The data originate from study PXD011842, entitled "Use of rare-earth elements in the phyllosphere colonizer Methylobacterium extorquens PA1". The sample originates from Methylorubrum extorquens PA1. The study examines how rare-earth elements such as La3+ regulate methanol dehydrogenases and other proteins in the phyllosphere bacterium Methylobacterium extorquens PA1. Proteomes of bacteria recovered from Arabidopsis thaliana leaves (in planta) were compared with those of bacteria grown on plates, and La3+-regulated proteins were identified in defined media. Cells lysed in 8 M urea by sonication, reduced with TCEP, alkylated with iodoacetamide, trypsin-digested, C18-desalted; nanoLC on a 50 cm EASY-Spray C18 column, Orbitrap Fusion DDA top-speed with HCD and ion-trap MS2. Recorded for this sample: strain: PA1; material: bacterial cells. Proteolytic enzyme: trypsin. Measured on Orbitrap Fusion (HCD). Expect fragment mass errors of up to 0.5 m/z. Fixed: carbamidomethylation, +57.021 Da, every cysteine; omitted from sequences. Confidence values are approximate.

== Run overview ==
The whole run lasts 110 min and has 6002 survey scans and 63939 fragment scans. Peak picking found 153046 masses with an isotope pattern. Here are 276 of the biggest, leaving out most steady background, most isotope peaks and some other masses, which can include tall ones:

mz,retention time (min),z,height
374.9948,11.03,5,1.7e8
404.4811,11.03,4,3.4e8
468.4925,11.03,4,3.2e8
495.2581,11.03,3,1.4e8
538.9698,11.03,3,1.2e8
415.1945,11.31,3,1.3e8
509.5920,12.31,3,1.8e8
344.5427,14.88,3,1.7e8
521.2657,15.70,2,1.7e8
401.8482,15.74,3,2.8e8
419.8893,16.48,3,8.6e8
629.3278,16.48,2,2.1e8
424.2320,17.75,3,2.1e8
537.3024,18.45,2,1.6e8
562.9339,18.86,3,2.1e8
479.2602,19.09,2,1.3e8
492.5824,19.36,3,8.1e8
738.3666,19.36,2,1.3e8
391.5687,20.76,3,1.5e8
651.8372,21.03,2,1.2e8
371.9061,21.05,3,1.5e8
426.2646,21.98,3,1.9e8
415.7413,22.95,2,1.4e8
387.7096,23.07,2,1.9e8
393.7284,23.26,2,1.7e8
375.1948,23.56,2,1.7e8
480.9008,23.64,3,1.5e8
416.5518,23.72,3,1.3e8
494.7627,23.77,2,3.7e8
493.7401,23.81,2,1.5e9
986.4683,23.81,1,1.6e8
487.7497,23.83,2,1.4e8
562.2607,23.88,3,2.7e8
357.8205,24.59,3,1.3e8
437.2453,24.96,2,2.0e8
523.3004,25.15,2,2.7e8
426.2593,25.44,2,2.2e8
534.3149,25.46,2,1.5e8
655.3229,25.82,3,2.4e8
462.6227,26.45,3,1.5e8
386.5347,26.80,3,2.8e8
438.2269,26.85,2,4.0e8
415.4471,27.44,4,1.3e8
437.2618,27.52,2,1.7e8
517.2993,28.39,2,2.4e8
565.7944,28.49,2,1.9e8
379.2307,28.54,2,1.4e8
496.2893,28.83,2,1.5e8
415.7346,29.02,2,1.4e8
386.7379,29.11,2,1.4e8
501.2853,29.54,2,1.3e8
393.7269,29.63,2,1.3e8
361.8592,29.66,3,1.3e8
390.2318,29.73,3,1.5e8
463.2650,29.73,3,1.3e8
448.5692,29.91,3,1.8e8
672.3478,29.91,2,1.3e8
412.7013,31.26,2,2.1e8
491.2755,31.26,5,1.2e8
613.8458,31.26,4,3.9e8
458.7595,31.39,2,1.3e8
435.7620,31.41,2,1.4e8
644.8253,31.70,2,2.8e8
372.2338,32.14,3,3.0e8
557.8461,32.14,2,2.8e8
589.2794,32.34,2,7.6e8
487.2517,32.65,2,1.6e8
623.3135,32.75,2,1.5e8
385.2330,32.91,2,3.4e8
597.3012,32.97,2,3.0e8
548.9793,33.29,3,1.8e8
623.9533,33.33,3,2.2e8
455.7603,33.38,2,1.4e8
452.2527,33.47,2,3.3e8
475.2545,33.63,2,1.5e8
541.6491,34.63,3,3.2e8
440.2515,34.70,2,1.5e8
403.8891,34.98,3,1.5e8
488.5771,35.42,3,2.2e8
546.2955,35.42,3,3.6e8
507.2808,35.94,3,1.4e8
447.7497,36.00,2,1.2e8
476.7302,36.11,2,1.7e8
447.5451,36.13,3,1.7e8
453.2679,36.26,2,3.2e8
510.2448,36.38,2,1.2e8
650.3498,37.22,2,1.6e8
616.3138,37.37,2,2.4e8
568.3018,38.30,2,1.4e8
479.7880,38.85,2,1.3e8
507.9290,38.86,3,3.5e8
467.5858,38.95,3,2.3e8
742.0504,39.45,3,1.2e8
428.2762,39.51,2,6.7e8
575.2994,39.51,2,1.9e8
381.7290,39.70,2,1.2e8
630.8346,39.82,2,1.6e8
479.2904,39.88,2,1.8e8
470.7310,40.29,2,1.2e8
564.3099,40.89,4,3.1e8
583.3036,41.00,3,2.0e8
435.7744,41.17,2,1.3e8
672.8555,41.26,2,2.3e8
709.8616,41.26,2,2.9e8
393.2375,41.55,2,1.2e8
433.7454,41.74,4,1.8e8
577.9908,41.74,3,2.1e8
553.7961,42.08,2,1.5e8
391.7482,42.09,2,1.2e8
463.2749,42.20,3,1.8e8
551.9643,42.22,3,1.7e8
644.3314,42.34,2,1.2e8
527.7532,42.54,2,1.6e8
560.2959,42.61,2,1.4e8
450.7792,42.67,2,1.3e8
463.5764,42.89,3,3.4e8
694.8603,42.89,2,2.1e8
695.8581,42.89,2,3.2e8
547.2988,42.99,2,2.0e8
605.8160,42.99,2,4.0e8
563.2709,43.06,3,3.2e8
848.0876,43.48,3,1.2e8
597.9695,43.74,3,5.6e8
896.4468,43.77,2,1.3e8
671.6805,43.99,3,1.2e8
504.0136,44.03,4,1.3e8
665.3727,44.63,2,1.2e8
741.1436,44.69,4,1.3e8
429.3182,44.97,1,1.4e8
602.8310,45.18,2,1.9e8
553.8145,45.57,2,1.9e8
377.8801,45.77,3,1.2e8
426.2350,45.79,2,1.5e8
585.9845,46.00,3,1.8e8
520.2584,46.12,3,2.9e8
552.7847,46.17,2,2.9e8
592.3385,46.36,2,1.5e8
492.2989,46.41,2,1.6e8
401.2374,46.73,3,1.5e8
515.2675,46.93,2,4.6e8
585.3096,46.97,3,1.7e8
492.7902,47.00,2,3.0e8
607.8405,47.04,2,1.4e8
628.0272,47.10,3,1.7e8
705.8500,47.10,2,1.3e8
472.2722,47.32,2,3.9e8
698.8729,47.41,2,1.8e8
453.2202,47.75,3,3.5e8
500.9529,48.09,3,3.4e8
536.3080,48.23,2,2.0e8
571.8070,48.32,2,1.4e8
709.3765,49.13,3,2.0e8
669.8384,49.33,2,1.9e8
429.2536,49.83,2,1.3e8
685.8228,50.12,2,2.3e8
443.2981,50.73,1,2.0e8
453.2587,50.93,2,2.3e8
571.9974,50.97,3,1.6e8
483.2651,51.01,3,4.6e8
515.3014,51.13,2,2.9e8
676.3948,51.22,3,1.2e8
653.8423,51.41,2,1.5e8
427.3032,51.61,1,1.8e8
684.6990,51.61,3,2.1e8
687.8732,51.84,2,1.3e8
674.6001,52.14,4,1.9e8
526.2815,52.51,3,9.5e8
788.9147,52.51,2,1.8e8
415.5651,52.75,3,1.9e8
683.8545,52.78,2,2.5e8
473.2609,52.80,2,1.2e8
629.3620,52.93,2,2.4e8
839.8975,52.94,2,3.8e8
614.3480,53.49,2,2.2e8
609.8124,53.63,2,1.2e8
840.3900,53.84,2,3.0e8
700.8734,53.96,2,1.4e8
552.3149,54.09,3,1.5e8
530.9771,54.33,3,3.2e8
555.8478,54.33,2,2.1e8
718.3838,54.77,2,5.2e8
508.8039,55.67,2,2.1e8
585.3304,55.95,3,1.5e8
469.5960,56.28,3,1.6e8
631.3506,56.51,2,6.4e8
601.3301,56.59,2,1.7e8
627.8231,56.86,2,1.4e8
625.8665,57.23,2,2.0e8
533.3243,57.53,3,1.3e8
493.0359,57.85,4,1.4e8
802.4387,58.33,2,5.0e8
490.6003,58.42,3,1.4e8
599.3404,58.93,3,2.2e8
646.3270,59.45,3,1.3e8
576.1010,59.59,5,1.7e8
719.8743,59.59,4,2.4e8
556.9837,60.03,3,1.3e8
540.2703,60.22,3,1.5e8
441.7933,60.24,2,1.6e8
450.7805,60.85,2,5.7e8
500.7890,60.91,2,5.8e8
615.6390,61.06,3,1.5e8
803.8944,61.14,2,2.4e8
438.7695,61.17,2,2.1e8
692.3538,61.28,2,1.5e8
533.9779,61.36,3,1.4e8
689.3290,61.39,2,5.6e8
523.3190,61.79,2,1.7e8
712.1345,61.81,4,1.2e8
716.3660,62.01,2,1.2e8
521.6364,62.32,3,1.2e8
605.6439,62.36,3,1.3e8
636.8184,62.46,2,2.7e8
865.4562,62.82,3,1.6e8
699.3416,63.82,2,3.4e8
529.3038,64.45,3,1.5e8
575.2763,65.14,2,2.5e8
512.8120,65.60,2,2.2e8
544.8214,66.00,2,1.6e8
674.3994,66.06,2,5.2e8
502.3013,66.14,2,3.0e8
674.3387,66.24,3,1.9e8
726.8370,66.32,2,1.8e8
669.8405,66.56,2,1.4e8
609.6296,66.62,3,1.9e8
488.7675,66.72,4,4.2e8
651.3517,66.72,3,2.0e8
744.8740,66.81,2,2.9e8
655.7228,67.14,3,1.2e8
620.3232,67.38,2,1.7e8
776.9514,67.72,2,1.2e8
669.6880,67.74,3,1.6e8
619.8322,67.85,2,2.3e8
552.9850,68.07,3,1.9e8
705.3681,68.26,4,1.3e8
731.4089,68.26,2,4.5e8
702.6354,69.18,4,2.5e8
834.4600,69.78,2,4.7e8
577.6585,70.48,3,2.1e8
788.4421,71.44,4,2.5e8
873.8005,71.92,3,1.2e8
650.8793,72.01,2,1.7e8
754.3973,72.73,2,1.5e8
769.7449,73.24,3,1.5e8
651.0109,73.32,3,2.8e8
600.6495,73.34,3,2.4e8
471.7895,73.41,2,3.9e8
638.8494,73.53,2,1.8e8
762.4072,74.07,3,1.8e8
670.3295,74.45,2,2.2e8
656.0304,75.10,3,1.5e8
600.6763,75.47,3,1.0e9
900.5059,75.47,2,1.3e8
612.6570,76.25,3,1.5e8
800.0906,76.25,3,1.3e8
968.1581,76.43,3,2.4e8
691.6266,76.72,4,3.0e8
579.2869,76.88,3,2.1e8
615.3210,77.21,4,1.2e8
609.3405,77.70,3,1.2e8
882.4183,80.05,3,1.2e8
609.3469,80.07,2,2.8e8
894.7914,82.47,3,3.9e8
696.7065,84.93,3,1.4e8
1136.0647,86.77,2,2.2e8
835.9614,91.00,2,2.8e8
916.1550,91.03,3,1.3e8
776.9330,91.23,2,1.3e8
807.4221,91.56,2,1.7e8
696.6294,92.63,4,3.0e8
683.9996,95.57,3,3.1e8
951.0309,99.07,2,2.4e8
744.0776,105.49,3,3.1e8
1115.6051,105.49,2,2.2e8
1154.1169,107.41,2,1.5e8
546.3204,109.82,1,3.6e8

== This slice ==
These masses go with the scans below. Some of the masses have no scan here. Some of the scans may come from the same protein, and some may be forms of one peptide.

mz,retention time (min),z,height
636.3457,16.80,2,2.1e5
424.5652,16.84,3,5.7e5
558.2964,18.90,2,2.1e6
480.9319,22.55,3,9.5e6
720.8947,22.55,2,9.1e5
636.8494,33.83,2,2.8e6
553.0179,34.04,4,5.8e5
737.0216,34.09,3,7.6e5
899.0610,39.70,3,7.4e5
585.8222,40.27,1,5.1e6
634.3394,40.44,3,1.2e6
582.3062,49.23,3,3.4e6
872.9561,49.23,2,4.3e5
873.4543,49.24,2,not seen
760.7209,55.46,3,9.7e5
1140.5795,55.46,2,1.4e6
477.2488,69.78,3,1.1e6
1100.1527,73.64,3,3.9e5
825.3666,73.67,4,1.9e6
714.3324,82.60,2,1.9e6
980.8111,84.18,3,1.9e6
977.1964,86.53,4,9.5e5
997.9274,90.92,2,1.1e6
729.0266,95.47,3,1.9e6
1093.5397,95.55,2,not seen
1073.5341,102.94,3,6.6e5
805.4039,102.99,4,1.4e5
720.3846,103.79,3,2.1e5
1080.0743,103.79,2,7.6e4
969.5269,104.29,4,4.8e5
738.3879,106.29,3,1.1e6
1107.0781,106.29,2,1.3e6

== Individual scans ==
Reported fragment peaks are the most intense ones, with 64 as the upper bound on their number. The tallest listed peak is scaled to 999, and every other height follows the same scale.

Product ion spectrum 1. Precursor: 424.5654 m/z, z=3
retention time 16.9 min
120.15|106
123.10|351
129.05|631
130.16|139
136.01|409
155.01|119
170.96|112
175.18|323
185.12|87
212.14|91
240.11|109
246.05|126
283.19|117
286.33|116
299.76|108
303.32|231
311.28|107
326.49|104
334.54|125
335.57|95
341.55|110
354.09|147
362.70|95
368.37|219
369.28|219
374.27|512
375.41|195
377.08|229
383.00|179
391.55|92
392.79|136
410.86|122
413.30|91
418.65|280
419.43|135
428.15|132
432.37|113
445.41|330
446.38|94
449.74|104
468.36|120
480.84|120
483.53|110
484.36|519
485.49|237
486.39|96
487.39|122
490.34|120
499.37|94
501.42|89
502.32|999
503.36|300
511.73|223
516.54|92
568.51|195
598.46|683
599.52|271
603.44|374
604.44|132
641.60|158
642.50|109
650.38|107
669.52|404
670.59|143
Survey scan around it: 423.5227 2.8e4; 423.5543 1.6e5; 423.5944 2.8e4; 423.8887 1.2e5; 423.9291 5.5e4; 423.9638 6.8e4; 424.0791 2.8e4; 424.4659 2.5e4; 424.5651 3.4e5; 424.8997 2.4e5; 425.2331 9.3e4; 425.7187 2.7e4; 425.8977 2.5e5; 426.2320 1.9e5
Candidate sequences:
* RLVDNATGAAQR (almost certain, 99%)
Matched peaks: 175.18 is y1; 303.32 is y2; 374.27 is y3; 445.41 is y4; 502.32 is y5; 603.44 is y6; 136.01 is b2²⁺; 369.28 is b3; 484.36 is b4; 598.46 is b5; 299.76 is b5²⁺; 669.52 is b6; 129.05 is a1; 446.38 is y4+i; 503.36 is y5+i; 599.52 is b5+i; 604.44 is y6+i; 670.59 is b6+i

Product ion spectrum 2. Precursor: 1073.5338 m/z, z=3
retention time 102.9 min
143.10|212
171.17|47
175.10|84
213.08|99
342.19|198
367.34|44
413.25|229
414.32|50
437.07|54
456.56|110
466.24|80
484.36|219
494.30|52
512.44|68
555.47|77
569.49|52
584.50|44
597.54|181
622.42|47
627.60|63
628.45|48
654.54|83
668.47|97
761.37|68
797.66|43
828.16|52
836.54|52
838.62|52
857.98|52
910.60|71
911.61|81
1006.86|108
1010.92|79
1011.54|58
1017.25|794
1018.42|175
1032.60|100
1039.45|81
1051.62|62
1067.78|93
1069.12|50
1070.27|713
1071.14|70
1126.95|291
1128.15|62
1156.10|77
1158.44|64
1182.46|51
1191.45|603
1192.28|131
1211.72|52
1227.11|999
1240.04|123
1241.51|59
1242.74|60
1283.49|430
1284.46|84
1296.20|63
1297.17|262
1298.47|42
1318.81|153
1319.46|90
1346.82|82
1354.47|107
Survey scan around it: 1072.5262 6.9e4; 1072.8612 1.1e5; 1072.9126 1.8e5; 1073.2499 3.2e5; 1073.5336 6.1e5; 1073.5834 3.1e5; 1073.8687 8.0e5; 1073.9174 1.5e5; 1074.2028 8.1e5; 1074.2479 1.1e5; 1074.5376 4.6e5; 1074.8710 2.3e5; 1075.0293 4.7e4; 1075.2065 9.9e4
Candidate sequences:
* AVPDEAALAELPEEERFVSEISATQVFDR (highly likely, 90%)
Matched peaks: 175.10 is y1; 437.07 is y3; 836.54 is y7; 828.16 is y14²⁺; 1070.27 is y18²⁺; 1126.95 is y19²⁺; 1191.45 is y20²⁺; 1283.49 is y22²⁺; 1318.81 is y23²⁺; 1354.47 is y24²⁺; 1017.25 is y27³⁺; 171.17 is b2; 838.62 is b9; 494.30 is b5-H2O; 143.10 is a2; 484.36 is b10²⁺ or a5; 1067.78 is parent-H2O³⁺

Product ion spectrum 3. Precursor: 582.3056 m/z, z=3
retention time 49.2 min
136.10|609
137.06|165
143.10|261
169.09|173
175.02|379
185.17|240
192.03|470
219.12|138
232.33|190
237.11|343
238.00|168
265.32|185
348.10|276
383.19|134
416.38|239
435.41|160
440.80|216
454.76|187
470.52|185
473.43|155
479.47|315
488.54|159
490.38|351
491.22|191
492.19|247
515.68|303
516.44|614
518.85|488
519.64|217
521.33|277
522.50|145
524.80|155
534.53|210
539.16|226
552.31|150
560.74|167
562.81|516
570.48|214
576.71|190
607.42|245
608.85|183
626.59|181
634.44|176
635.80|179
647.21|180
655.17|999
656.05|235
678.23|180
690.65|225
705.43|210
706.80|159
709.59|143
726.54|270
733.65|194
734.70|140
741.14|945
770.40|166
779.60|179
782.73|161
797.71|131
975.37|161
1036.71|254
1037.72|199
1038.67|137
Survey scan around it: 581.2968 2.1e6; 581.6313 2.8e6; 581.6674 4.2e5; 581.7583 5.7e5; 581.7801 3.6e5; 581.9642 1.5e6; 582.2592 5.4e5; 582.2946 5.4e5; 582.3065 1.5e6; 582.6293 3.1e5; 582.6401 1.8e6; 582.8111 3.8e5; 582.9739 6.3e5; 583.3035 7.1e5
Candidate sequences:
* YTTAGQSPYAAIAFRK (almost certain, 99%)
Matched peaks: 521.33 is y4; 634.44 is y5; 705.43 is y6; 470.52 is y8²⁺; 1036.71 is y9; 518.85 is y9²⁺; 562.81 is y10²⁺; 626.59 is y11²⁺; 655.17 is y12²⁺; 690.65 is y13²⁺; 741.14 is y14²⁺; 265.32 is b2; 348.10 is b3-H2O; 237.11 is a2; 136.10 is Imm-Y; 1037.72 is y9+i

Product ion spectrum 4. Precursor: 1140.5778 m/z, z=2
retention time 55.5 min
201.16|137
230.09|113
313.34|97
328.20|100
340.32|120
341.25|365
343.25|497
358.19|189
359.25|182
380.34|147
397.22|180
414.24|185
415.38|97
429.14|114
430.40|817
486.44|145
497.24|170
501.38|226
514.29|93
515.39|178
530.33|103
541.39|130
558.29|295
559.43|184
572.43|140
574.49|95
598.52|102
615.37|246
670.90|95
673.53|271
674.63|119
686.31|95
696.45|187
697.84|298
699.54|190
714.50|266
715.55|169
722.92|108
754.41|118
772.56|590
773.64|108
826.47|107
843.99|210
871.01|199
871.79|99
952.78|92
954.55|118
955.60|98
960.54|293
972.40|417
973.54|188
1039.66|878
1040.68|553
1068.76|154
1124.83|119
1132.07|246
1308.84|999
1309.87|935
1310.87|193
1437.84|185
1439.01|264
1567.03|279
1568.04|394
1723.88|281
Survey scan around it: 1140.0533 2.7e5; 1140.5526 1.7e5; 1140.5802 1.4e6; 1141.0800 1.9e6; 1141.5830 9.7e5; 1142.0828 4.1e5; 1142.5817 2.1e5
Candidate sequences:
* AESAAQGVEEPATPAVVTAASPAR (almost certain, 98%)
Matched peaks: 343.25 is y3; 501.38 is y5; 572.43 is y6; 673.53 is y7; 772.56 is y8; 1039.66 is y11; 1308.84 is y14; 1437.84 is y15; 1567.03 is y16; 201.16 is b2; 558.29 is b6; 615.37 is b7; 714.50 is b8; 972.40 is b10; 341.25 is b4-H2O; 541.39 is b6-NH3; 598.52 is b7-NH3; 696.45 is b8-H2O; 826.47 is b9-NH3; 954.55 is b10-H2O; 530.33 is a6; 686.31 is a8; 430.40 is y4 or b5; 674.63 is y7+i; 773.64 is y8+i; 973.54 is b10+i; 1040.68 is y11+i; 1309.87 is y14+i

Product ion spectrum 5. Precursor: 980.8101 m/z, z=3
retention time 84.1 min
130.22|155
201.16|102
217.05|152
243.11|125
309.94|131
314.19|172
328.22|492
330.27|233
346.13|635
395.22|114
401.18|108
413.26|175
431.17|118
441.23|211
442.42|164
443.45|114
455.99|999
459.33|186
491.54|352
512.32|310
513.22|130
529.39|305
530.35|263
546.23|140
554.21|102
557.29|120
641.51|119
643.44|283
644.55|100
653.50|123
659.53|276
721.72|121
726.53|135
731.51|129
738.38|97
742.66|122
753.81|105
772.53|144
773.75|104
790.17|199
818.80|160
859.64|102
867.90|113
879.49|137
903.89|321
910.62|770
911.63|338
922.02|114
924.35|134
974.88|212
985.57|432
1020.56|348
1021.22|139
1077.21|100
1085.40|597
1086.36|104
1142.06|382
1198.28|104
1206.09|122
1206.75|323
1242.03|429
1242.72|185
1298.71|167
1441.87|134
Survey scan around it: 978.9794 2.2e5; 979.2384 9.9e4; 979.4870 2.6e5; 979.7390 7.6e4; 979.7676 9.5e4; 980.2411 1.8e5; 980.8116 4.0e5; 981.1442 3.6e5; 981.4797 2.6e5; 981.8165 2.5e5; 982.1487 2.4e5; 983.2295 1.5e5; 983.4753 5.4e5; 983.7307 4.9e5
Candidate sequences:
* ESEIAEIEAYAVGHGSMGQAPAVNPGSLR (almost certain, 99%)
Matched peaks: 529.39 is y5; 643.44 is y6; 742.66 is y7; 910.62 is y9; 455.99 is y9²⁺; 491.54 is y10²⁺; 1441.87 is y15; 721.72 is y15²⁺; 790.17 is y16²⁺; 818.80 is y17²⁺; 546.23 is y17³⁺; 867.90 is y18²⁺; 903.89 is y19²⁺; 1020.56 is y21²⁺; 1085.40 is y22²⁺; 1142.06 is y23²⁺; 1206.09 is y24²⁺; 1242.03 is y25²⁺; 346.13 is b3; 459.33 is b4; 659.53 is b6; 330.27 is b6²⁺; 772.53 is b7; 328.22 is b3-H2O; 441.23 is b4-H2O; 512.32 is b5-H2O; 217.05 is b2 or y4²⁺; 974.88 is parent-H2O³⁺; 513.22 is b5-H2O+i; 644.55 is y6+i; 911.63 is y9+i

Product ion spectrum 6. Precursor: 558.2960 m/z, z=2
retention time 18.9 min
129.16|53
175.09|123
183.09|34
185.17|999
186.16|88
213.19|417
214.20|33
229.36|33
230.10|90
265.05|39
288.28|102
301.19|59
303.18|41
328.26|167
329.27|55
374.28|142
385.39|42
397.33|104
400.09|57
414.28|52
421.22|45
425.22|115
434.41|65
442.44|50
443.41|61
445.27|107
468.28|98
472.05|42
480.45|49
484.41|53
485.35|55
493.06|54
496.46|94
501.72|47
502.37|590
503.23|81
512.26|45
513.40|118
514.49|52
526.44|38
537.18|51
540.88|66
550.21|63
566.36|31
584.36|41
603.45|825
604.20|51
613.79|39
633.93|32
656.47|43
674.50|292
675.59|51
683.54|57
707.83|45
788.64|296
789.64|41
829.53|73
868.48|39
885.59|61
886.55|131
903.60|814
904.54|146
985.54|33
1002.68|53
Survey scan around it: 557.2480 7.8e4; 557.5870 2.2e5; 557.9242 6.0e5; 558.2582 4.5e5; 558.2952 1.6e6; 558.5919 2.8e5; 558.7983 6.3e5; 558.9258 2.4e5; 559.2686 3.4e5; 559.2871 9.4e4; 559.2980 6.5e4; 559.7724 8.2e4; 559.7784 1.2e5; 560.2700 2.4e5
Compared with scan 1, this peptide measures about 156.10 Da lighter. The peaks in common include that scan's y1, y2, y3, y4, y5 and y6. Moved by the same mass: scan 1's b3 to 213.19 (b2 here), b4 to 328.26 (b3 here), b5 to 442.44 (b4 here), b6 to 513.40 (b5 here).
Candidate sequences:
* LVDNATGAAQR (almost certain, 99%)
Matched peaks: 175.09 is y1; 303.18 is y2; 374.28 is y3; 445.27 is y4; 502.37 is y5; 603.45 is y6; 674.50 is y7; 788.64 is y8; 903.60 is y9; 1002.68 is y10; 213.19 is b2; 328.26 is b3; 442.44 is b4; 513.40 is b5; 656.47 is y7-H2O; 885.59 is y9-H2O; 886.55 is y9-NH3; 985.54 is y10-NH3; 425.22 is b4-NH3; 496.46 is b5-NH3; 185.17 is a2; 414.28 is a4; 503.23 is y5+i; 514.49 is b5+i; 675.59 is y7+i; 789.64 is y8+i; 904.54 is y9+i

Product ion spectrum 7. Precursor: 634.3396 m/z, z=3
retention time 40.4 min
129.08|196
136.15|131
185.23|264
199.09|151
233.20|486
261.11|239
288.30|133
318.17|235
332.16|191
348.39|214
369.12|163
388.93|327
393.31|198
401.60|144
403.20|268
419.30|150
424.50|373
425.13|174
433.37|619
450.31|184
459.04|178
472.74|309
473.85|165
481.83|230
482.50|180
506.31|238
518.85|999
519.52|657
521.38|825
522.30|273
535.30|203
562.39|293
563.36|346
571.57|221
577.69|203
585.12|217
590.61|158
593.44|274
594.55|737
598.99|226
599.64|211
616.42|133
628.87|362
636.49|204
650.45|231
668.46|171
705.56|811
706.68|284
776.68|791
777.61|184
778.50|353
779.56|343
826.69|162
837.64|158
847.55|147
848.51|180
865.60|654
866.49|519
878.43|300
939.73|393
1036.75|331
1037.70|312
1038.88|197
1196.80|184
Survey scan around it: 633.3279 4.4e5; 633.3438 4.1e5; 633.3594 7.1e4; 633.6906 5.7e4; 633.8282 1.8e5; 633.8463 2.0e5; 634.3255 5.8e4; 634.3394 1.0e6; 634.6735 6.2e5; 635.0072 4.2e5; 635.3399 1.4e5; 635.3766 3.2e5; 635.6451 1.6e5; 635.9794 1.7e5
Compared with scan 3, the neutral mass is about 156.10 Da heavier. Recurring here: scan 3's y4, y6, y9, y9²⁺ and y10²⁺.
Candidate sequences:
* RYTTAGQSPYAAIAFRK (almost certain, 99%)
Matched peaks: 450.31 is y3; 521.38 is y4; 705.56 is y6; 776.68 is y7; 388.93 is y7²⁺; 939.73 is y8; 1036.75 is y9; 518.85 is y9²⁺; 562.39 is y10²⁺; 593.44 is b5; 650.45 is b6; 778.50 is b7; 865.60 is b8; 433.37 is b8²⁺; 481.83 is b9²⁺; 563.36 is b10²⁺; 1196.80 is b11; 598.99 is b11²⁺; 878.43 is b16²⁺; 616.42 is y5-H2O; 847.55 is b8-H2O; 424.50 is b8-H2O²⁺; 393.31 is a3; 136.15 is Imm-Y; 706.68 is y6+i; 777.61 is y7+i

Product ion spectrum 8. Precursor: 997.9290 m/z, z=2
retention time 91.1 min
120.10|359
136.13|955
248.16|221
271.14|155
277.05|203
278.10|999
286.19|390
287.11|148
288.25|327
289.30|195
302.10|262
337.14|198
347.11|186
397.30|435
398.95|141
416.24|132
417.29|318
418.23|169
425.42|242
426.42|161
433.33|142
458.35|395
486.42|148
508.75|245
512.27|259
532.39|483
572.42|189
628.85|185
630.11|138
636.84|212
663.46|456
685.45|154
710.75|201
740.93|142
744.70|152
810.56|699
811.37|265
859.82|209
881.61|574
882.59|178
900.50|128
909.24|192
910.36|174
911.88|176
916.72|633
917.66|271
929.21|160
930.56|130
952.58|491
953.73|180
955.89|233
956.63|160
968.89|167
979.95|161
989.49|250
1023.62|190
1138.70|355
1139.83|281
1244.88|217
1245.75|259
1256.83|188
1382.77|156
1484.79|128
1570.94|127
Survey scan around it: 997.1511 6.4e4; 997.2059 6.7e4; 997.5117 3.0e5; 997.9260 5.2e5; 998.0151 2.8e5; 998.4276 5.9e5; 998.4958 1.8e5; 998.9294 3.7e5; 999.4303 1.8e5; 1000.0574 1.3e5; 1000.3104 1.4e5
Candidate sequences:
* GGYFSSEEDAAAFMDELR (almost certain, 99%)
Matched peaks: 288.25 is y2; 417.29 is y3; 532.39 is y4; 663.46 is y5; 810.56 is y6; 881.61 is y7; 952.58 is y8; 1023.62 is y9; 1138.70 is y10; 1570.94 is y14; 859.82 is y15²⁺; 278.10 is b3; 425.42 is b4; 512.27 is b5; 397.30 is a4; 120.10 is Imm-F; 136.13 is Imm-Y; 811.37 is y6+i; 882.59 is y7+i; 953.73 is y8+i; 1139.83 is y10+i

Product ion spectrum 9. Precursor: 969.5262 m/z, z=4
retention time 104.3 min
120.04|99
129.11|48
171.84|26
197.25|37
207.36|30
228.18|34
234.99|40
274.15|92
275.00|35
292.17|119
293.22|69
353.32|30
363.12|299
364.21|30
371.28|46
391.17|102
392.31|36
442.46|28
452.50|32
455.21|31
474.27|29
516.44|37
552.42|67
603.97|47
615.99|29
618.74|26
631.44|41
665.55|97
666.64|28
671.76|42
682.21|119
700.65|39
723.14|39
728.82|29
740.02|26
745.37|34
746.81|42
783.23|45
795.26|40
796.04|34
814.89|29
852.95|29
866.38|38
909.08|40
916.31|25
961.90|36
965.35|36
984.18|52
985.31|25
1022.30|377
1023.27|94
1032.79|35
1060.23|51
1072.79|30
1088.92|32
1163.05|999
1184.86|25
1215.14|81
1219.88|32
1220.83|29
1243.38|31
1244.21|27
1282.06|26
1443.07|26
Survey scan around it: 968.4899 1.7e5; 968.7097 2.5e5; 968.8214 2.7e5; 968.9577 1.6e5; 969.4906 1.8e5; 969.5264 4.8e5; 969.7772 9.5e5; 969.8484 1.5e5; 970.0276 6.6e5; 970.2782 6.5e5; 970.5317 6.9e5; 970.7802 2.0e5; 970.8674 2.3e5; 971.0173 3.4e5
Candidate sequences:
* FSGVPVLLLTGHAEAVQIPEDLPVMTKPFASAELAAR (highly likely, 90%)
Matched peaks: 631.44 is y12²⁺; 1022.30 is y19²⁺; 234.99 is b2; 292.17 is b3; 391.17 is b4; 228.18 is y2-H2O; 274.15 is b3-H2O; 363.12 is a4; 120.04 is Imm-F; 392.31 is b4+i

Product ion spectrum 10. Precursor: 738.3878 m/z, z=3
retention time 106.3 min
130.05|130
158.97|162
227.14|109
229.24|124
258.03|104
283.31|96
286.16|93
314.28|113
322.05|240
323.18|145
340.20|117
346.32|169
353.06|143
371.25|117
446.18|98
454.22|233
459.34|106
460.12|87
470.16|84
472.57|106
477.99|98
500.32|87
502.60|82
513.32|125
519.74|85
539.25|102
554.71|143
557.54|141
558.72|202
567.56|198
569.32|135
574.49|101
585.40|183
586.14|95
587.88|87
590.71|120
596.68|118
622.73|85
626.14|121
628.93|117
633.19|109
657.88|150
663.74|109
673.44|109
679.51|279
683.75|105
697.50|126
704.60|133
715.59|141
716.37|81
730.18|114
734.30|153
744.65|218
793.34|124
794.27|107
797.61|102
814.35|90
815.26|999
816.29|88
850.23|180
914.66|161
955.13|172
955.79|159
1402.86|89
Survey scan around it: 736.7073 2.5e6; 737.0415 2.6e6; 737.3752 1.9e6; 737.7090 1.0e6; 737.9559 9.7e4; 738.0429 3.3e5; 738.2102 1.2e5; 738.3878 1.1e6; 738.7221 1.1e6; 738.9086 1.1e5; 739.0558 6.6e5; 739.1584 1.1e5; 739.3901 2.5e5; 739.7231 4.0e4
Candidate sequences:
* LDGISVPESWSQVAADVLAQK (almost certain, 99%)
Matched peaks: 346.32 is y3; 459.34 is y4; 673.44 is y6; 744.65 is y7; 914.66 is y9; 1402.86 is y13; 815.26 is y15²⁺; 229.24 is b2; 286.16 is b3; 585.40 is b6; 797.61 is y8-H2O

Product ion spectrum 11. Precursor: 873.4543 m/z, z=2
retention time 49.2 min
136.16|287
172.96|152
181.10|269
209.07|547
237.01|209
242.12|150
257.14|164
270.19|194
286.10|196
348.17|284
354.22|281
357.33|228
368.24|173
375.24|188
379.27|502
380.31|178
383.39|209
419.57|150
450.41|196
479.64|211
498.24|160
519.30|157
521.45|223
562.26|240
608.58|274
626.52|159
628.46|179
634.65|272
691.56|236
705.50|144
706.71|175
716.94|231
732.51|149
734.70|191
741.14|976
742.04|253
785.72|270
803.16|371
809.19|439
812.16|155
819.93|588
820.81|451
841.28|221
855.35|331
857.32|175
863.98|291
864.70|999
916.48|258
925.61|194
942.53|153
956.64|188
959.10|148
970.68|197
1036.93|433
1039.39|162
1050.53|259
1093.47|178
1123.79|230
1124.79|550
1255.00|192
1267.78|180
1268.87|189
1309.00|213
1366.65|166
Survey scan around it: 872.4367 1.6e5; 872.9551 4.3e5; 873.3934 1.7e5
Candidate sequences:
* YTTAGQSPYAAIAFRK via the M+1 peak (almost certain, 99%)
Matched peaks: 450.41 is y3; 521.45 is y4; 634.65 is y5; 705.50 is y6; 1036.93 is y9; 1123.79 is y10; 562.26 is y10²⁺; 626.52 is y11²⁺; 741.14 is y14²⁺; 286.10 is y2-NH3; 348.17 is b3-H2O; 1093.47 is b11-H2O; 237.01 is a2; 863.98 is parent-H2O²⁺

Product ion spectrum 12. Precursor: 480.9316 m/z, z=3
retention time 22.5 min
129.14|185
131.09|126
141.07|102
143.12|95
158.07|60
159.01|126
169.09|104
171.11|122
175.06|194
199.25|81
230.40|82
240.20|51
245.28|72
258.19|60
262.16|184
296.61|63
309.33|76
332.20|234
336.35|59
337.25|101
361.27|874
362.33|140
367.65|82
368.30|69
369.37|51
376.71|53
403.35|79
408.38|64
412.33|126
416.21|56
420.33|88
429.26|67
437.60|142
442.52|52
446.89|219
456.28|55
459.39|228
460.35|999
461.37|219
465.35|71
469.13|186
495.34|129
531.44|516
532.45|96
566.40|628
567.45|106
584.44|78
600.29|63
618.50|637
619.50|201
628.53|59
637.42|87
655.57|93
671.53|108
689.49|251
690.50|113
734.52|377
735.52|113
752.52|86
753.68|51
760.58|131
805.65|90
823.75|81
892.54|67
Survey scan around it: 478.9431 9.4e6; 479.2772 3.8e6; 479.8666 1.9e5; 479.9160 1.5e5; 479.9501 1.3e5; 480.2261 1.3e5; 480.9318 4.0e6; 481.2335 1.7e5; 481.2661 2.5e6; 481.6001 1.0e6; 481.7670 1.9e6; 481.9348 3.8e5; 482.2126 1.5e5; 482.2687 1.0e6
Candidate sequences:
* ESAKPAPAASAVVSR (almost certain, 99%)
Matched peaks: 175.06 is y1; 262.16 is y2; 361.27 is y3; 460.35 is y4; 531.44 is y5; 618.50 is y6; 689.49 is y7; 760.58 is y8; 429.26 is y9²⁺; 416.21 is b4; 584.44 is b6; 752.52 is b8; 376.71 is b8²⁺; 412.33 is b9²⁺; 158.07 is y1-NH3; 245.28 is y2-NH3; 336.35 is y7-H2O²⁺; 495.34 is b5-H2O; 566.40 is b6-H2O; 332.20 is b7-H2O²⁺; 734.52 is b8-H2O; 892.54 is b10-H2O; 446.89 is b10-H2O²⁺; 362.33 is y3+i; 461.37 is y4+i; 532.45 is y5+i; 567.45 is b6-H2O+i; 619.50 is y6+i; 690.50 is y7+i; 735.52 is b8-H2O+i; 753.68 is b8+i

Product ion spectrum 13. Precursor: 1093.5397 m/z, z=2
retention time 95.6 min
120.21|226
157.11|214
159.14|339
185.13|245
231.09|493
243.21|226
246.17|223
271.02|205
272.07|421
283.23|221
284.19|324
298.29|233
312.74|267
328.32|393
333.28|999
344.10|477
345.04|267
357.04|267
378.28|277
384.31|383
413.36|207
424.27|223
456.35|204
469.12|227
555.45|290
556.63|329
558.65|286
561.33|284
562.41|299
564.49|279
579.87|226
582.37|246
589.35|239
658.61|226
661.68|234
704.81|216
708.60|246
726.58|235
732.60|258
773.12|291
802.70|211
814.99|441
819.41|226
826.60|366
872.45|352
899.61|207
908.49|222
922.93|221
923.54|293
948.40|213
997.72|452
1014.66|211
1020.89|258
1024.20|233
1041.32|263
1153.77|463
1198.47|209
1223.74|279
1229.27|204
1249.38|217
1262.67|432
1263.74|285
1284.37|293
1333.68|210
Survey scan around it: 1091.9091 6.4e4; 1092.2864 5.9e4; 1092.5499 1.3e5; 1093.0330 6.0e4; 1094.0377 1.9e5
Candidate sequences:
* MVIVDIDHPDVENFIDWK via the M+1 peak (more likely than not, 65%)
Matched peaks: 333.28 is y2; 561.33 is y4; 1262.67 is y10; 231.09 is b2; 344.10 is b3; 923.54 is b8; 120.21 is Imm-F; 159.14 is Imm-W; 1263.74 is y10+i

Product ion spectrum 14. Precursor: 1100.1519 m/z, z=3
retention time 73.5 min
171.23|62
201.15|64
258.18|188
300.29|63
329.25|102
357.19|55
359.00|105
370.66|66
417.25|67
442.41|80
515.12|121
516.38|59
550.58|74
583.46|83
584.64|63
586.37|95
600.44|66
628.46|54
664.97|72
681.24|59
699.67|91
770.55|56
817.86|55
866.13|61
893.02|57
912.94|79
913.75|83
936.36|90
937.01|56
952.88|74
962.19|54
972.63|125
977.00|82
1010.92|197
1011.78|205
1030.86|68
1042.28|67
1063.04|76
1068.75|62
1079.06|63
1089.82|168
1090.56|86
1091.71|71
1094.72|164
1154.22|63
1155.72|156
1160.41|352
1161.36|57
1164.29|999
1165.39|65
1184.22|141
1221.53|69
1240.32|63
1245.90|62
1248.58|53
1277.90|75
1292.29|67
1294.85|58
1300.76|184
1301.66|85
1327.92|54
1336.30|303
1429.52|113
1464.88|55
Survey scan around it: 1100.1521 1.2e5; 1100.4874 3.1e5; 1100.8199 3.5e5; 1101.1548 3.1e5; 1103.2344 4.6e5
Candidate sequences:
* IGEAAWASADPGLHFNTTMNDWHTCPEGGR (highly likely, 90%)
Matched peaks: 515.12 is y5; 258.18 is y5²⁺; 913.75 is y8; 550.58 is y9²⁺; 664.97 is y11²⁺; 962.19 is y16²⁺; 1030.86 is y17²⁺; 1164.29 is y20²⁺; 1300.76 is y23²⁺; 1336.30 is y24²⁺; 1429.52 is y25²⁺; 1464.88 is y26²⁺; 171.23 is b2; 300.29 is b3; 442.41 is b5; 628.46 is b6; 699.67 is b7; 972.63 is b10; 600.44 is a6; 977.00 is y26³⁺ or b19-H2O²⁺

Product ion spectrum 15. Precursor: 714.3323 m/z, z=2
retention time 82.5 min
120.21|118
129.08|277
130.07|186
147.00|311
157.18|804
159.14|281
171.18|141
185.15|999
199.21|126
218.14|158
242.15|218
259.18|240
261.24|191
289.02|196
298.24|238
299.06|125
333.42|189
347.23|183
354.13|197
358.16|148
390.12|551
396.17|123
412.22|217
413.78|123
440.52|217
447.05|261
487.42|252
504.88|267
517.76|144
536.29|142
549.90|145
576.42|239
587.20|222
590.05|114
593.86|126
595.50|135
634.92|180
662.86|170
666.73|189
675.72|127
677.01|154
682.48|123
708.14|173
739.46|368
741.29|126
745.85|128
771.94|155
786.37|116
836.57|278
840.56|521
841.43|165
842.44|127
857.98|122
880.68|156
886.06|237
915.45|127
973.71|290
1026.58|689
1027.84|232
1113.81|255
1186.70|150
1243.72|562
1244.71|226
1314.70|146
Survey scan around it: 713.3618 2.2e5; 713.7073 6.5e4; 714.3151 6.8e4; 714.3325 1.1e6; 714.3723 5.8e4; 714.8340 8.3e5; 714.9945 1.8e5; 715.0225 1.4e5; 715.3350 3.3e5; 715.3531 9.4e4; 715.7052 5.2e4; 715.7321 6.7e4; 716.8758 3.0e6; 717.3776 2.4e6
Candidate sequences:
* LAGCWTYWGWK (almost certain, 99%)
Matched peaks: 147.00 is y1; 333.42 is y2; 390.12 is y3; 576.42 is y4; 739.46 is y5; 840.56 is y6; 1026.58 is y7; 1186.70 is y8; 593.86 is y8²⁺; 1243.72 is y9; 1314.70 is y10; 185.15 is b2; 242.15 is b3; 157.18 is a2; 159.14 is Imm-W; 841.43 is y6+i; 1244.71 is y9+i

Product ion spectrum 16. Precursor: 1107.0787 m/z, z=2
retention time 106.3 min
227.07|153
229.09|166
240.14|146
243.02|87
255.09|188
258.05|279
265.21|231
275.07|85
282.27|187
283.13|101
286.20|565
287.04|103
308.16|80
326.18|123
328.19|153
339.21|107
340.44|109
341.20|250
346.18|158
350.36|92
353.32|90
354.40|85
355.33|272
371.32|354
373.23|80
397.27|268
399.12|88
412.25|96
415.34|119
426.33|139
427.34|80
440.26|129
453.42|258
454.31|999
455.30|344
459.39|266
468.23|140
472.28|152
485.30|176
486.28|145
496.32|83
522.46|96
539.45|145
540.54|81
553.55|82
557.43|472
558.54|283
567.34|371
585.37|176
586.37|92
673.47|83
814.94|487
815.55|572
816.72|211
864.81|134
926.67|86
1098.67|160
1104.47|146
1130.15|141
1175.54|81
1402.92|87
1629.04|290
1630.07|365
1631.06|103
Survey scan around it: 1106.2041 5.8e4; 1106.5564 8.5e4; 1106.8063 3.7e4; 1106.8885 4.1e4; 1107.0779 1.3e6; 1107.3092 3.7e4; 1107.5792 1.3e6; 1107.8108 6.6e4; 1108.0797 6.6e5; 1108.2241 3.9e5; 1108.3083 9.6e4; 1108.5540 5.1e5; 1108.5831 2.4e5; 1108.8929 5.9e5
Same neutral mass as scan 10, at another charge and at about the same time. Shared peaks include scan 10's b2, b3, b6, y3, y4, y6, y13 and y15²⁺.
Candidate sequences:
* LDGISVPESWSQVAADVLAQK (almost certain, 99%)
Matched peaks: 346.18 is y3; 459.39 is y4; 673.47 is y6; 815.55 is y8; 1402.92 is y13; 1629.04 is y15; 814.94 is y15²⁺; 864.81 is y16²⁺; 229.09 is b2; 286.20 is b3; 585.37 is b6; 328.19 is y3-H2O; 468.23 is b5-H2O; 567.34 is b6-H2O; 371.32 is a4; 557.43 is a6; 816.72 is y8+i; 1630.07 is y15+i

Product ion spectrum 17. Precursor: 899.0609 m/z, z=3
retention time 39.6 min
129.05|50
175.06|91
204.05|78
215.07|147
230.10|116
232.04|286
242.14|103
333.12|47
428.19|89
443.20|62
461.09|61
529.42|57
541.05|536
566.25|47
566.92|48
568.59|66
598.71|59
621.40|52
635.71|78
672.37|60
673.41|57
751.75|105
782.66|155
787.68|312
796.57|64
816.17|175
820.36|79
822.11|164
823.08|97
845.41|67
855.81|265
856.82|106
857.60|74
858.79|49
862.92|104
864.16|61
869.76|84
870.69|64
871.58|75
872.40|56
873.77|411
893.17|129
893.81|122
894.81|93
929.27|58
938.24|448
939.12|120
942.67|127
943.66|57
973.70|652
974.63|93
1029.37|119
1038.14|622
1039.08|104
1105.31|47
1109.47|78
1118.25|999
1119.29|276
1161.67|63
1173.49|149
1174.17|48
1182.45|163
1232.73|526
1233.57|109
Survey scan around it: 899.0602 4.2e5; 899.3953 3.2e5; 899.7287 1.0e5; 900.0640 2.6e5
Candidate sequences:
* ACTQCEAEGDACFDPERNPALKR (almost certain, 99%)
Matched peaks: 175.06 is y1; 541.05 is y9²⁺; 751.75 is y12²⁺; 787.68 is y13²⁺; 873.77 is y15²⁺; 938.24 is y16²⁺; 973.70 is y17²⁺; 1038.14 is y18²⁺; 1118.25 is y19²⁺; 1182.45 is y20²⁺; 1232.73 is y21²⁺; 822.11 is y21³⁺; 232.04 is b2; 333.12 is b3; 461.09 is b4; 621.40 is b5; 443.20 is b4-H2O; 204.05 is a2; 1173.49 is y20-NH3²⁺ or y20-H2O²⁺; 893.17 is parent-H2O³⁺

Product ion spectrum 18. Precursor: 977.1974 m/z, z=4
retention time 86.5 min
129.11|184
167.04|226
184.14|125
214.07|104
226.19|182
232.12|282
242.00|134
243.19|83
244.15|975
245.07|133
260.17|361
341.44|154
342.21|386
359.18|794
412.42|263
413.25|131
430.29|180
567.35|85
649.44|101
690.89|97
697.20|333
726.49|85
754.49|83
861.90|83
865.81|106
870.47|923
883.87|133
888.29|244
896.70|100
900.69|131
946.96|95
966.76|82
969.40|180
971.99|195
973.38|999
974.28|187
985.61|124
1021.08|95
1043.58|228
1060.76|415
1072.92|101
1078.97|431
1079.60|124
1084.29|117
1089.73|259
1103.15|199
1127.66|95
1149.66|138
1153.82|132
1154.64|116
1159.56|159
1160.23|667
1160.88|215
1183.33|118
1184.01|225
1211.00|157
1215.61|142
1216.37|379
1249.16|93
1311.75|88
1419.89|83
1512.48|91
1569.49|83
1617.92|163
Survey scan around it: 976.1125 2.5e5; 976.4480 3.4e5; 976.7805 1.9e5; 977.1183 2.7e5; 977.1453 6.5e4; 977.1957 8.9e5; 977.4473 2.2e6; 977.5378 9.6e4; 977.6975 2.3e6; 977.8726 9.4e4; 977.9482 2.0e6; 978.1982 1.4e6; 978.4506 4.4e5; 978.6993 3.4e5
Candidate sequences:
* QMVAPNSPQWFNTGLHWAYGIDGPSQGHFYCDPK (highly likely, 90%)
Matched peaks: 244.15 is y2; 697.20 is y12²⁺; 754.49 is y13²⁺; 1216.37 is y32³⁺; 260.17 is b2; 430.29 is b4; 129.11 is y1-H2O; 226.19 is y2-H2O; 242.00 is b2-H2O; 232.12 is a2; 359.18 is y3 or b3; 1183.33 is y31³⁺ or b31³⁺

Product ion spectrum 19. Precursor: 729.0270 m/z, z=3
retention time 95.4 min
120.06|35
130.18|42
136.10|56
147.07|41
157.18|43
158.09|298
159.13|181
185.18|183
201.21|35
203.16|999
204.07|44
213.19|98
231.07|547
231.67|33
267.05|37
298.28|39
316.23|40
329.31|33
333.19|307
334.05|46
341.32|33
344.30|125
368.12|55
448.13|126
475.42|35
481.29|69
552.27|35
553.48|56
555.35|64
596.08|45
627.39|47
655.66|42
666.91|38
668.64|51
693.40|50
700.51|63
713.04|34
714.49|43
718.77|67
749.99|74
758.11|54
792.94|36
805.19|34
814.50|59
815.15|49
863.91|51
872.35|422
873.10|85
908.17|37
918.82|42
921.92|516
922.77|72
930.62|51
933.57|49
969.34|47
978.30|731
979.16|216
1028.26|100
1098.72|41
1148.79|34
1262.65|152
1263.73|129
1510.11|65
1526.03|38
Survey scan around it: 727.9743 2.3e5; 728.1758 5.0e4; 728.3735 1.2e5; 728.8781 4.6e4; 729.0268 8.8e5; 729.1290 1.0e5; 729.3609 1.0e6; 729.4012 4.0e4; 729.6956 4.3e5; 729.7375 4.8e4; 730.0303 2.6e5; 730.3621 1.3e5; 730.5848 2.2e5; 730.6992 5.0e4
Candidate sequences:
* MVIVDIDHPDVENFIDWK (almost certain, 99%)
Matched peaks: 147.07 is y1; 333.19 is y2; 448.13 is y3; 1262.65 is y10; 700.51 is y11²⁺; 758.11 is y12²⁺; 814.50 is y13²⁺; 872.35 is y14²⁺; 921.92 is y15²⁺; 978.30 is y16²⁺; 231.07 is b2; 344.30 is b3; 130.18 is y1-NH3; 933.57 is y7-H2O; 213.19 is b2-H2O; 203.16 is a2; 120.06 is Imm-F; 1263.73 is y10+i

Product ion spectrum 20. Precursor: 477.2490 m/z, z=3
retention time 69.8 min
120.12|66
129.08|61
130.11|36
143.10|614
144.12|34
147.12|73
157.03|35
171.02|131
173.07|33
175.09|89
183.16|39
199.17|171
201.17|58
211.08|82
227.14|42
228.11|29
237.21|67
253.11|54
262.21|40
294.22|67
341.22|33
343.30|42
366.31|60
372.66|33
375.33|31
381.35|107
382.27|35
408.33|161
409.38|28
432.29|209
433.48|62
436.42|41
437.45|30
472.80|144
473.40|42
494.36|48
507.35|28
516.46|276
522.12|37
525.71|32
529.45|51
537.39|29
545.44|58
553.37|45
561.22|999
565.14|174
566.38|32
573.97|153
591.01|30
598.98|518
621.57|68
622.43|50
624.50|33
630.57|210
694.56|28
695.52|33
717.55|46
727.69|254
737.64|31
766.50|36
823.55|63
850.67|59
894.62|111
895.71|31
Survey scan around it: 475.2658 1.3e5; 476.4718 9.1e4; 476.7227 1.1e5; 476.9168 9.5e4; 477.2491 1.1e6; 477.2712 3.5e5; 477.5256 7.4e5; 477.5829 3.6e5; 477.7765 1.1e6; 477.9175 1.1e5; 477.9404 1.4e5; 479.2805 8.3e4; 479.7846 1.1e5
Candidate sequences:
* GLLDHAEEAISFK (almost certain, 99%)
Matched peaks: 147.12 is y1; 294.22 is y2; 381.35 is y3; 494.36 is y4; 694.56 is y6; 823.55 is y7; 894.62 is y8; 573.97 is y10²⁺; 630.57 is y11²⁺; 171.02 is b2; 143.10 is a2; 516.46 is y9²⁺ or b10-H2O²⁺; 120.12 is Imm-F; 382.27 is y3+i; 895.71 is y8+i

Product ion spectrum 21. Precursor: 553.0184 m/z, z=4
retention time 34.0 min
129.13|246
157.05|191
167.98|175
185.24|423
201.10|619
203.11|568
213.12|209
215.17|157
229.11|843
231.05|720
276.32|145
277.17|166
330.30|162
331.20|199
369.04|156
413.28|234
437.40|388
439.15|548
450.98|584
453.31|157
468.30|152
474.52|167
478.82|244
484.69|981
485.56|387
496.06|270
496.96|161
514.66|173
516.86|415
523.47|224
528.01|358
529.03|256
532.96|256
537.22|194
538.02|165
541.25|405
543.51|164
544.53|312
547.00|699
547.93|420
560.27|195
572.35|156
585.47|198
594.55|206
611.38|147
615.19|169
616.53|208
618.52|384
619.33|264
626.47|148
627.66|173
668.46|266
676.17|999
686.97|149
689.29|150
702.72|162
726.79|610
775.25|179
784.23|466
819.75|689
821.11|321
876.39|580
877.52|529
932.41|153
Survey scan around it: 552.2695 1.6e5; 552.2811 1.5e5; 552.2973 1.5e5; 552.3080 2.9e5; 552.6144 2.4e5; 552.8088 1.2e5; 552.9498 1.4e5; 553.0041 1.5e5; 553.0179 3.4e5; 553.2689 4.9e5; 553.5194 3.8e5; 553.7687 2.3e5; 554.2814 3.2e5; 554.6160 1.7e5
Candidate sequences:
* TEVEIADTPQAHEAEAADRR (almost certain, 99%)
Matched peaks: 331.20 is y2; 528.01 is y9²⁺; 676.17 is y12²⁺; 450.98 is y12³⁺; 726.79 is y13²⁺; 484.69 is y13³⁺; 784.23 is y14²⁺; 819.75 is y15²⁺; 876.39 is y16²⁺; 231.05 is b2; 330.30 is b3; 572.35 is b5; 213.12 is b2-H2O; 203.11 is a2; 627.66 is y11²⁺ or y17³⁺

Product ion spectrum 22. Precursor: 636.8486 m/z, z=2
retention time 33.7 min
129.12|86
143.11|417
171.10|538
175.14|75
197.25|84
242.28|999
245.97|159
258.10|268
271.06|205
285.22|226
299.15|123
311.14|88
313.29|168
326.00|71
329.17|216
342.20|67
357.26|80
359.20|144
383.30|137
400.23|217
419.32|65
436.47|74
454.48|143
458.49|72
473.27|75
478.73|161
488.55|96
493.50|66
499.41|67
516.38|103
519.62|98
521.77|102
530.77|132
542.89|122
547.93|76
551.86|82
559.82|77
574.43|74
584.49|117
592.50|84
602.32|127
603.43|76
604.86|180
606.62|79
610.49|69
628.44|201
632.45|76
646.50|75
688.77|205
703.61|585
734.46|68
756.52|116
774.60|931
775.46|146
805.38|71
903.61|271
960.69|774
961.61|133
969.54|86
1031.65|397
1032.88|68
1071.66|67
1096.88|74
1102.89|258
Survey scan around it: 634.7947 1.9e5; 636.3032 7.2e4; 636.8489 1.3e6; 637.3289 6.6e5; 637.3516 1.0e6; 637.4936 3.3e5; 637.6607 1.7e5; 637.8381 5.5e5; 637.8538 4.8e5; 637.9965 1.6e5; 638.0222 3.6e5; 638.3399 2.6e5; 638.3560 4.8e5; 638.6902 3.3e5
Candidate sequences:
* AVAAGEAGSTVIAR (almost certain, 99%)
Matched peaks: 175.14 is y1; 359.20 is y3; 458.49 is y4; 646.50 is y6; 703.61 is y7; 774.60 is y8; 903.61 is y9; 960.69 is y10; 1031.65 is y11; 516.38 is y11²⁺; 1102.89 is y12; 551.86 is y12²⁺; 171.10 is b2; 242.28 is b3; 313.29 is b4; 499.41 is b6; 756.52 is y8-H2O; 143.11 is a2; 285.22 is a4; 775.46 is y8+i; 961.61 is y10+i

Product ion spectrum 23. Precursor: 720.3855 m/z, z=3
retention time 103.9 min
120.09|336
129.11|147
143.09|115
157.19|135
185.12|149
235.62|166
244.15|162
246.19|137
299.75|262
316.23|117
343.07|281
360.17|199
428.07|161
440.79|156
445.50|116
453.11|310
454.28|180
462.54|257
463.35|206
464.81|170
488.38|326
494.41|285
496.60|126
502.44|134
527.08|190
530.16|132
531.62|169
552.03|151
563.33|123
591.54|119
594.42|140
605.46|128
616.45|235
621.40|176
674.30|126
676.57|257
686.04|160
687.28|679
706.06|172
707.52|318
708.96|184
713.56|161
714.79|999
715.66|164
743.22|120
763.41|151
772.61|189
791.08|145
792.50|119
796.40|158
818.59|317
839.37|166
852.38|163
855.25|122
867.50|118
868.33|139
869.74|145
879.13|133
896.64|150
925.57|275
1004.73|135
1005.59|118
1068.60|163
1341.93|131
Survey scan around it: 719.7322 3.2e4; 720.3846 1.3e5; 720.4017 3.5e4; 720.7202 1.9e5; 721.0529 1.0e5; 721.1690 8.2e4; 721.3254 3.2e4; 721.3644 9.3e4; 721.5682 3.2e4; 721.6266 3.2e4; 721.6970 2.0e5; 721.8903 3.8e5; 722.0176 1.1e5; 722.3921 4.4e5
Candidate sequences:
* AVGQGTGLGLAMVFGLAQQAGGR (highly likely, 90%)
Matched peaks: 360.17 is y4; 488.38 is y5; 616.45 is y6; 687.28 is y7; 1004.73 is y10; 925.57 is b11; 772.61 is b17²⁺; 157.19 is y1-H2O; 143.09 is a2; 714.79 is parent-H2O³⁺; 120.09 is Imm-F

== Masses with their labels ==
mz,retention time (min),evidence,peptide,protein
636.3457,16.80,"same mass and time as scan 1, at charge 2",RLVDNATGAAQR,histidine kinase (B7KRH0)
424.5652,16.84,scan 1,RLVDNATGAAQR,histidine kinase (B7KRH0)
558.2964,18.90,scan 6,LVDNATGAAQR,histidine kinase (B7KRH0)
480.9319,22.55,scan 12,ESAKPAPAASAVVSR,a variant or close relative of Vitamin B12-dependent ribonucleotide reductase (B7KQ83)
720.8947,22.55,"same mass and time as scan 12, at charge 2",ESAKPAPAASAVVSR,a variant or close relative of Vitamin B12-dependent ribonucleotide reductase (B7KQ83)
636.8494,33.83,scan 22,AVAAGEAGSTVIAR,histidine kinase (B7KRH0)
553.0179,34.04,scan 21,TEVEIADTPQAHEAEAADRR,histidine kinase (B7KRH0)
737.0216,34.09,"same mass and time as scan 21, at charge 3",TEVEIADTPQAHEAEAADRR,histidine kinase (B7KRH0)
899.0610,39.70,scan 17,ACTQCEAEGDACFDPERNPALKR,Vitamin B12-dependent ribonucleotide reductase (B7KQ83)
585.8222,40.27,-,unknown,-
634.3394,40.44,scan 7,RYTTAGQSPYAAIAFRK,Vitamin B12-dependent ribonucleotide reductase (B7KQ83)
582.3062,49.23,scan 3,YTTAGQSPYAAIAFRK,Vitamin B12-dependent ribonucleotide reductase (B7KQ83)
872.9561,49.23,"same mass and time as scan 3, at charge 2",YTTAGQSPYAAIAFRK,Vitamin B12-dependent ribonucleotide reductase (B7KQ83)
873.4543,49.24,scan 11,YTTAGQSPYAAIAFRK via the M+1 peak,Vitamin B12-dependent ribonucleotide reductase (B7KQ83)
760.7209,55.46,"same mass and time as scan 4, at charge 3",AESAAQGVEEPATPAVVTAASPAR,histidine kinase (B7KRH0)
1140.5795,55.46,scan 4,AESAAQGVEEPATPAVVTAASPAR,histidine kinase (B7KRH0)
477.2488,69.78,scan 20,GLLDHAEEAISFK,histidine kinase (B7KRH0)
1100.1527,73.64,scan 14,IGEAAWASADPGLHFNTTMNDWHTCPEGGR,Vitamin B12-dependent ribonucleotide reductase (B7KQ83)
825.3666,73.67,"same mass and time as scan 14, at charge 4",IGEAAWASADPGLHFNTTMNDWHTCPEGGR,Vitamin B12-dependent ribonucleotide reductase (B7KQ83)
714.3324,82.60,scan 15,LAGCWTYWGWK,Vitamin B12-dependent ribonucleotide reductase (B7KQ83)
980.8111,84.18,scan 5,ESEIAEIEAYAVGHGSMGQAPAVNPGSLR,a variant or close relative of Vitamin B12-dependent ribonucleotide reductase (B7KQ83)
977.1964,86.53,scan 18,QMVAPNSPQWFNTGLHWAYGIDGPSQGHFYCDPK,Vitamin B12-dependent ribonucleotide reductase (B7KQ83)
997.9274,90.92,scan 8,GGYFSSEEDAAAFMDELR,Vitamin B12-dependent ribonucleotide reductase (B7KQ83)
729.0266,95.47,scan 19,MVIVDIDHPDVENFIDWK,Vitamin B12-dependent ribonucleotide reductase (B7KQ83)
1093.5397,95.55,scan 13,MVIVDIDHPDVENFIDWK via the M+1 peak (uncertain),"Vitamin B12-dependent ribonucleotide reductase (B7KQ83), if the peptide is right"
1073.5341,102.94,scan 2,AVPDEAALAELPEEERFVSEISATQVFDR,Vitamin B12-dependent ribonucleotide reductase (B7KQ83)
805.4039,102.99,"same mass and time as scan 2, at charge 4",AVPDEAALAELPEEERFVSEISATQVFDR,Vitamin B12-dependent ribonucleotide reductase (B7KQ83)
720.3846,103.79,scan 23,AVGQGTGLGLAMVFGLAQQAGGR,histidine kinase (B7KRH0)
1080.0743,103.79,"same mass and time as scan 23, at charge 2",AVGQGTGLGLAMVFGLAQQAGGR,histidine kinase (B7KRH0)
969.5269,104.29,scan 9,FSGVPVLLLTGHAEAVQIPEDLPVMTKPFASAELAAR,histidine kinase (B7KRH0)
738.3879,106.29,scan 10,LDGISVPESWSQVAADVLAQK,Vitamin B12-dependent ribonucleotide reductase (B7KQ83)
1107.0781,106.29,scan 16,LDGISVPESWSQVAADVLAQK,Vitamin B12-dependent ribonucleotide reductase (B7KQ83)

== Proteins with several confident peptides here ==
- Scans 1, 4, 6, 9, 20, 21, 22 and 23: 8 peptides of histidine kinase (Mchl_3068, B7KRH0, Methylorubrum extorquens). These scans cover residues 137-149, 177-210, 299-310, 443-465, 485-508 and 577-613 of its 622 residues.
- Scans 2, 3, 5, 7, 8, 10, 11, 12, 14, 15, 16, 17, 18 and 19: 12 peptides of Vitamin B12-dependent ribonucleotide reductase (Mchl_1231, B7KQ83, Methylorubrum extorquens) or of its close relatives. Scan 13 may belong here too.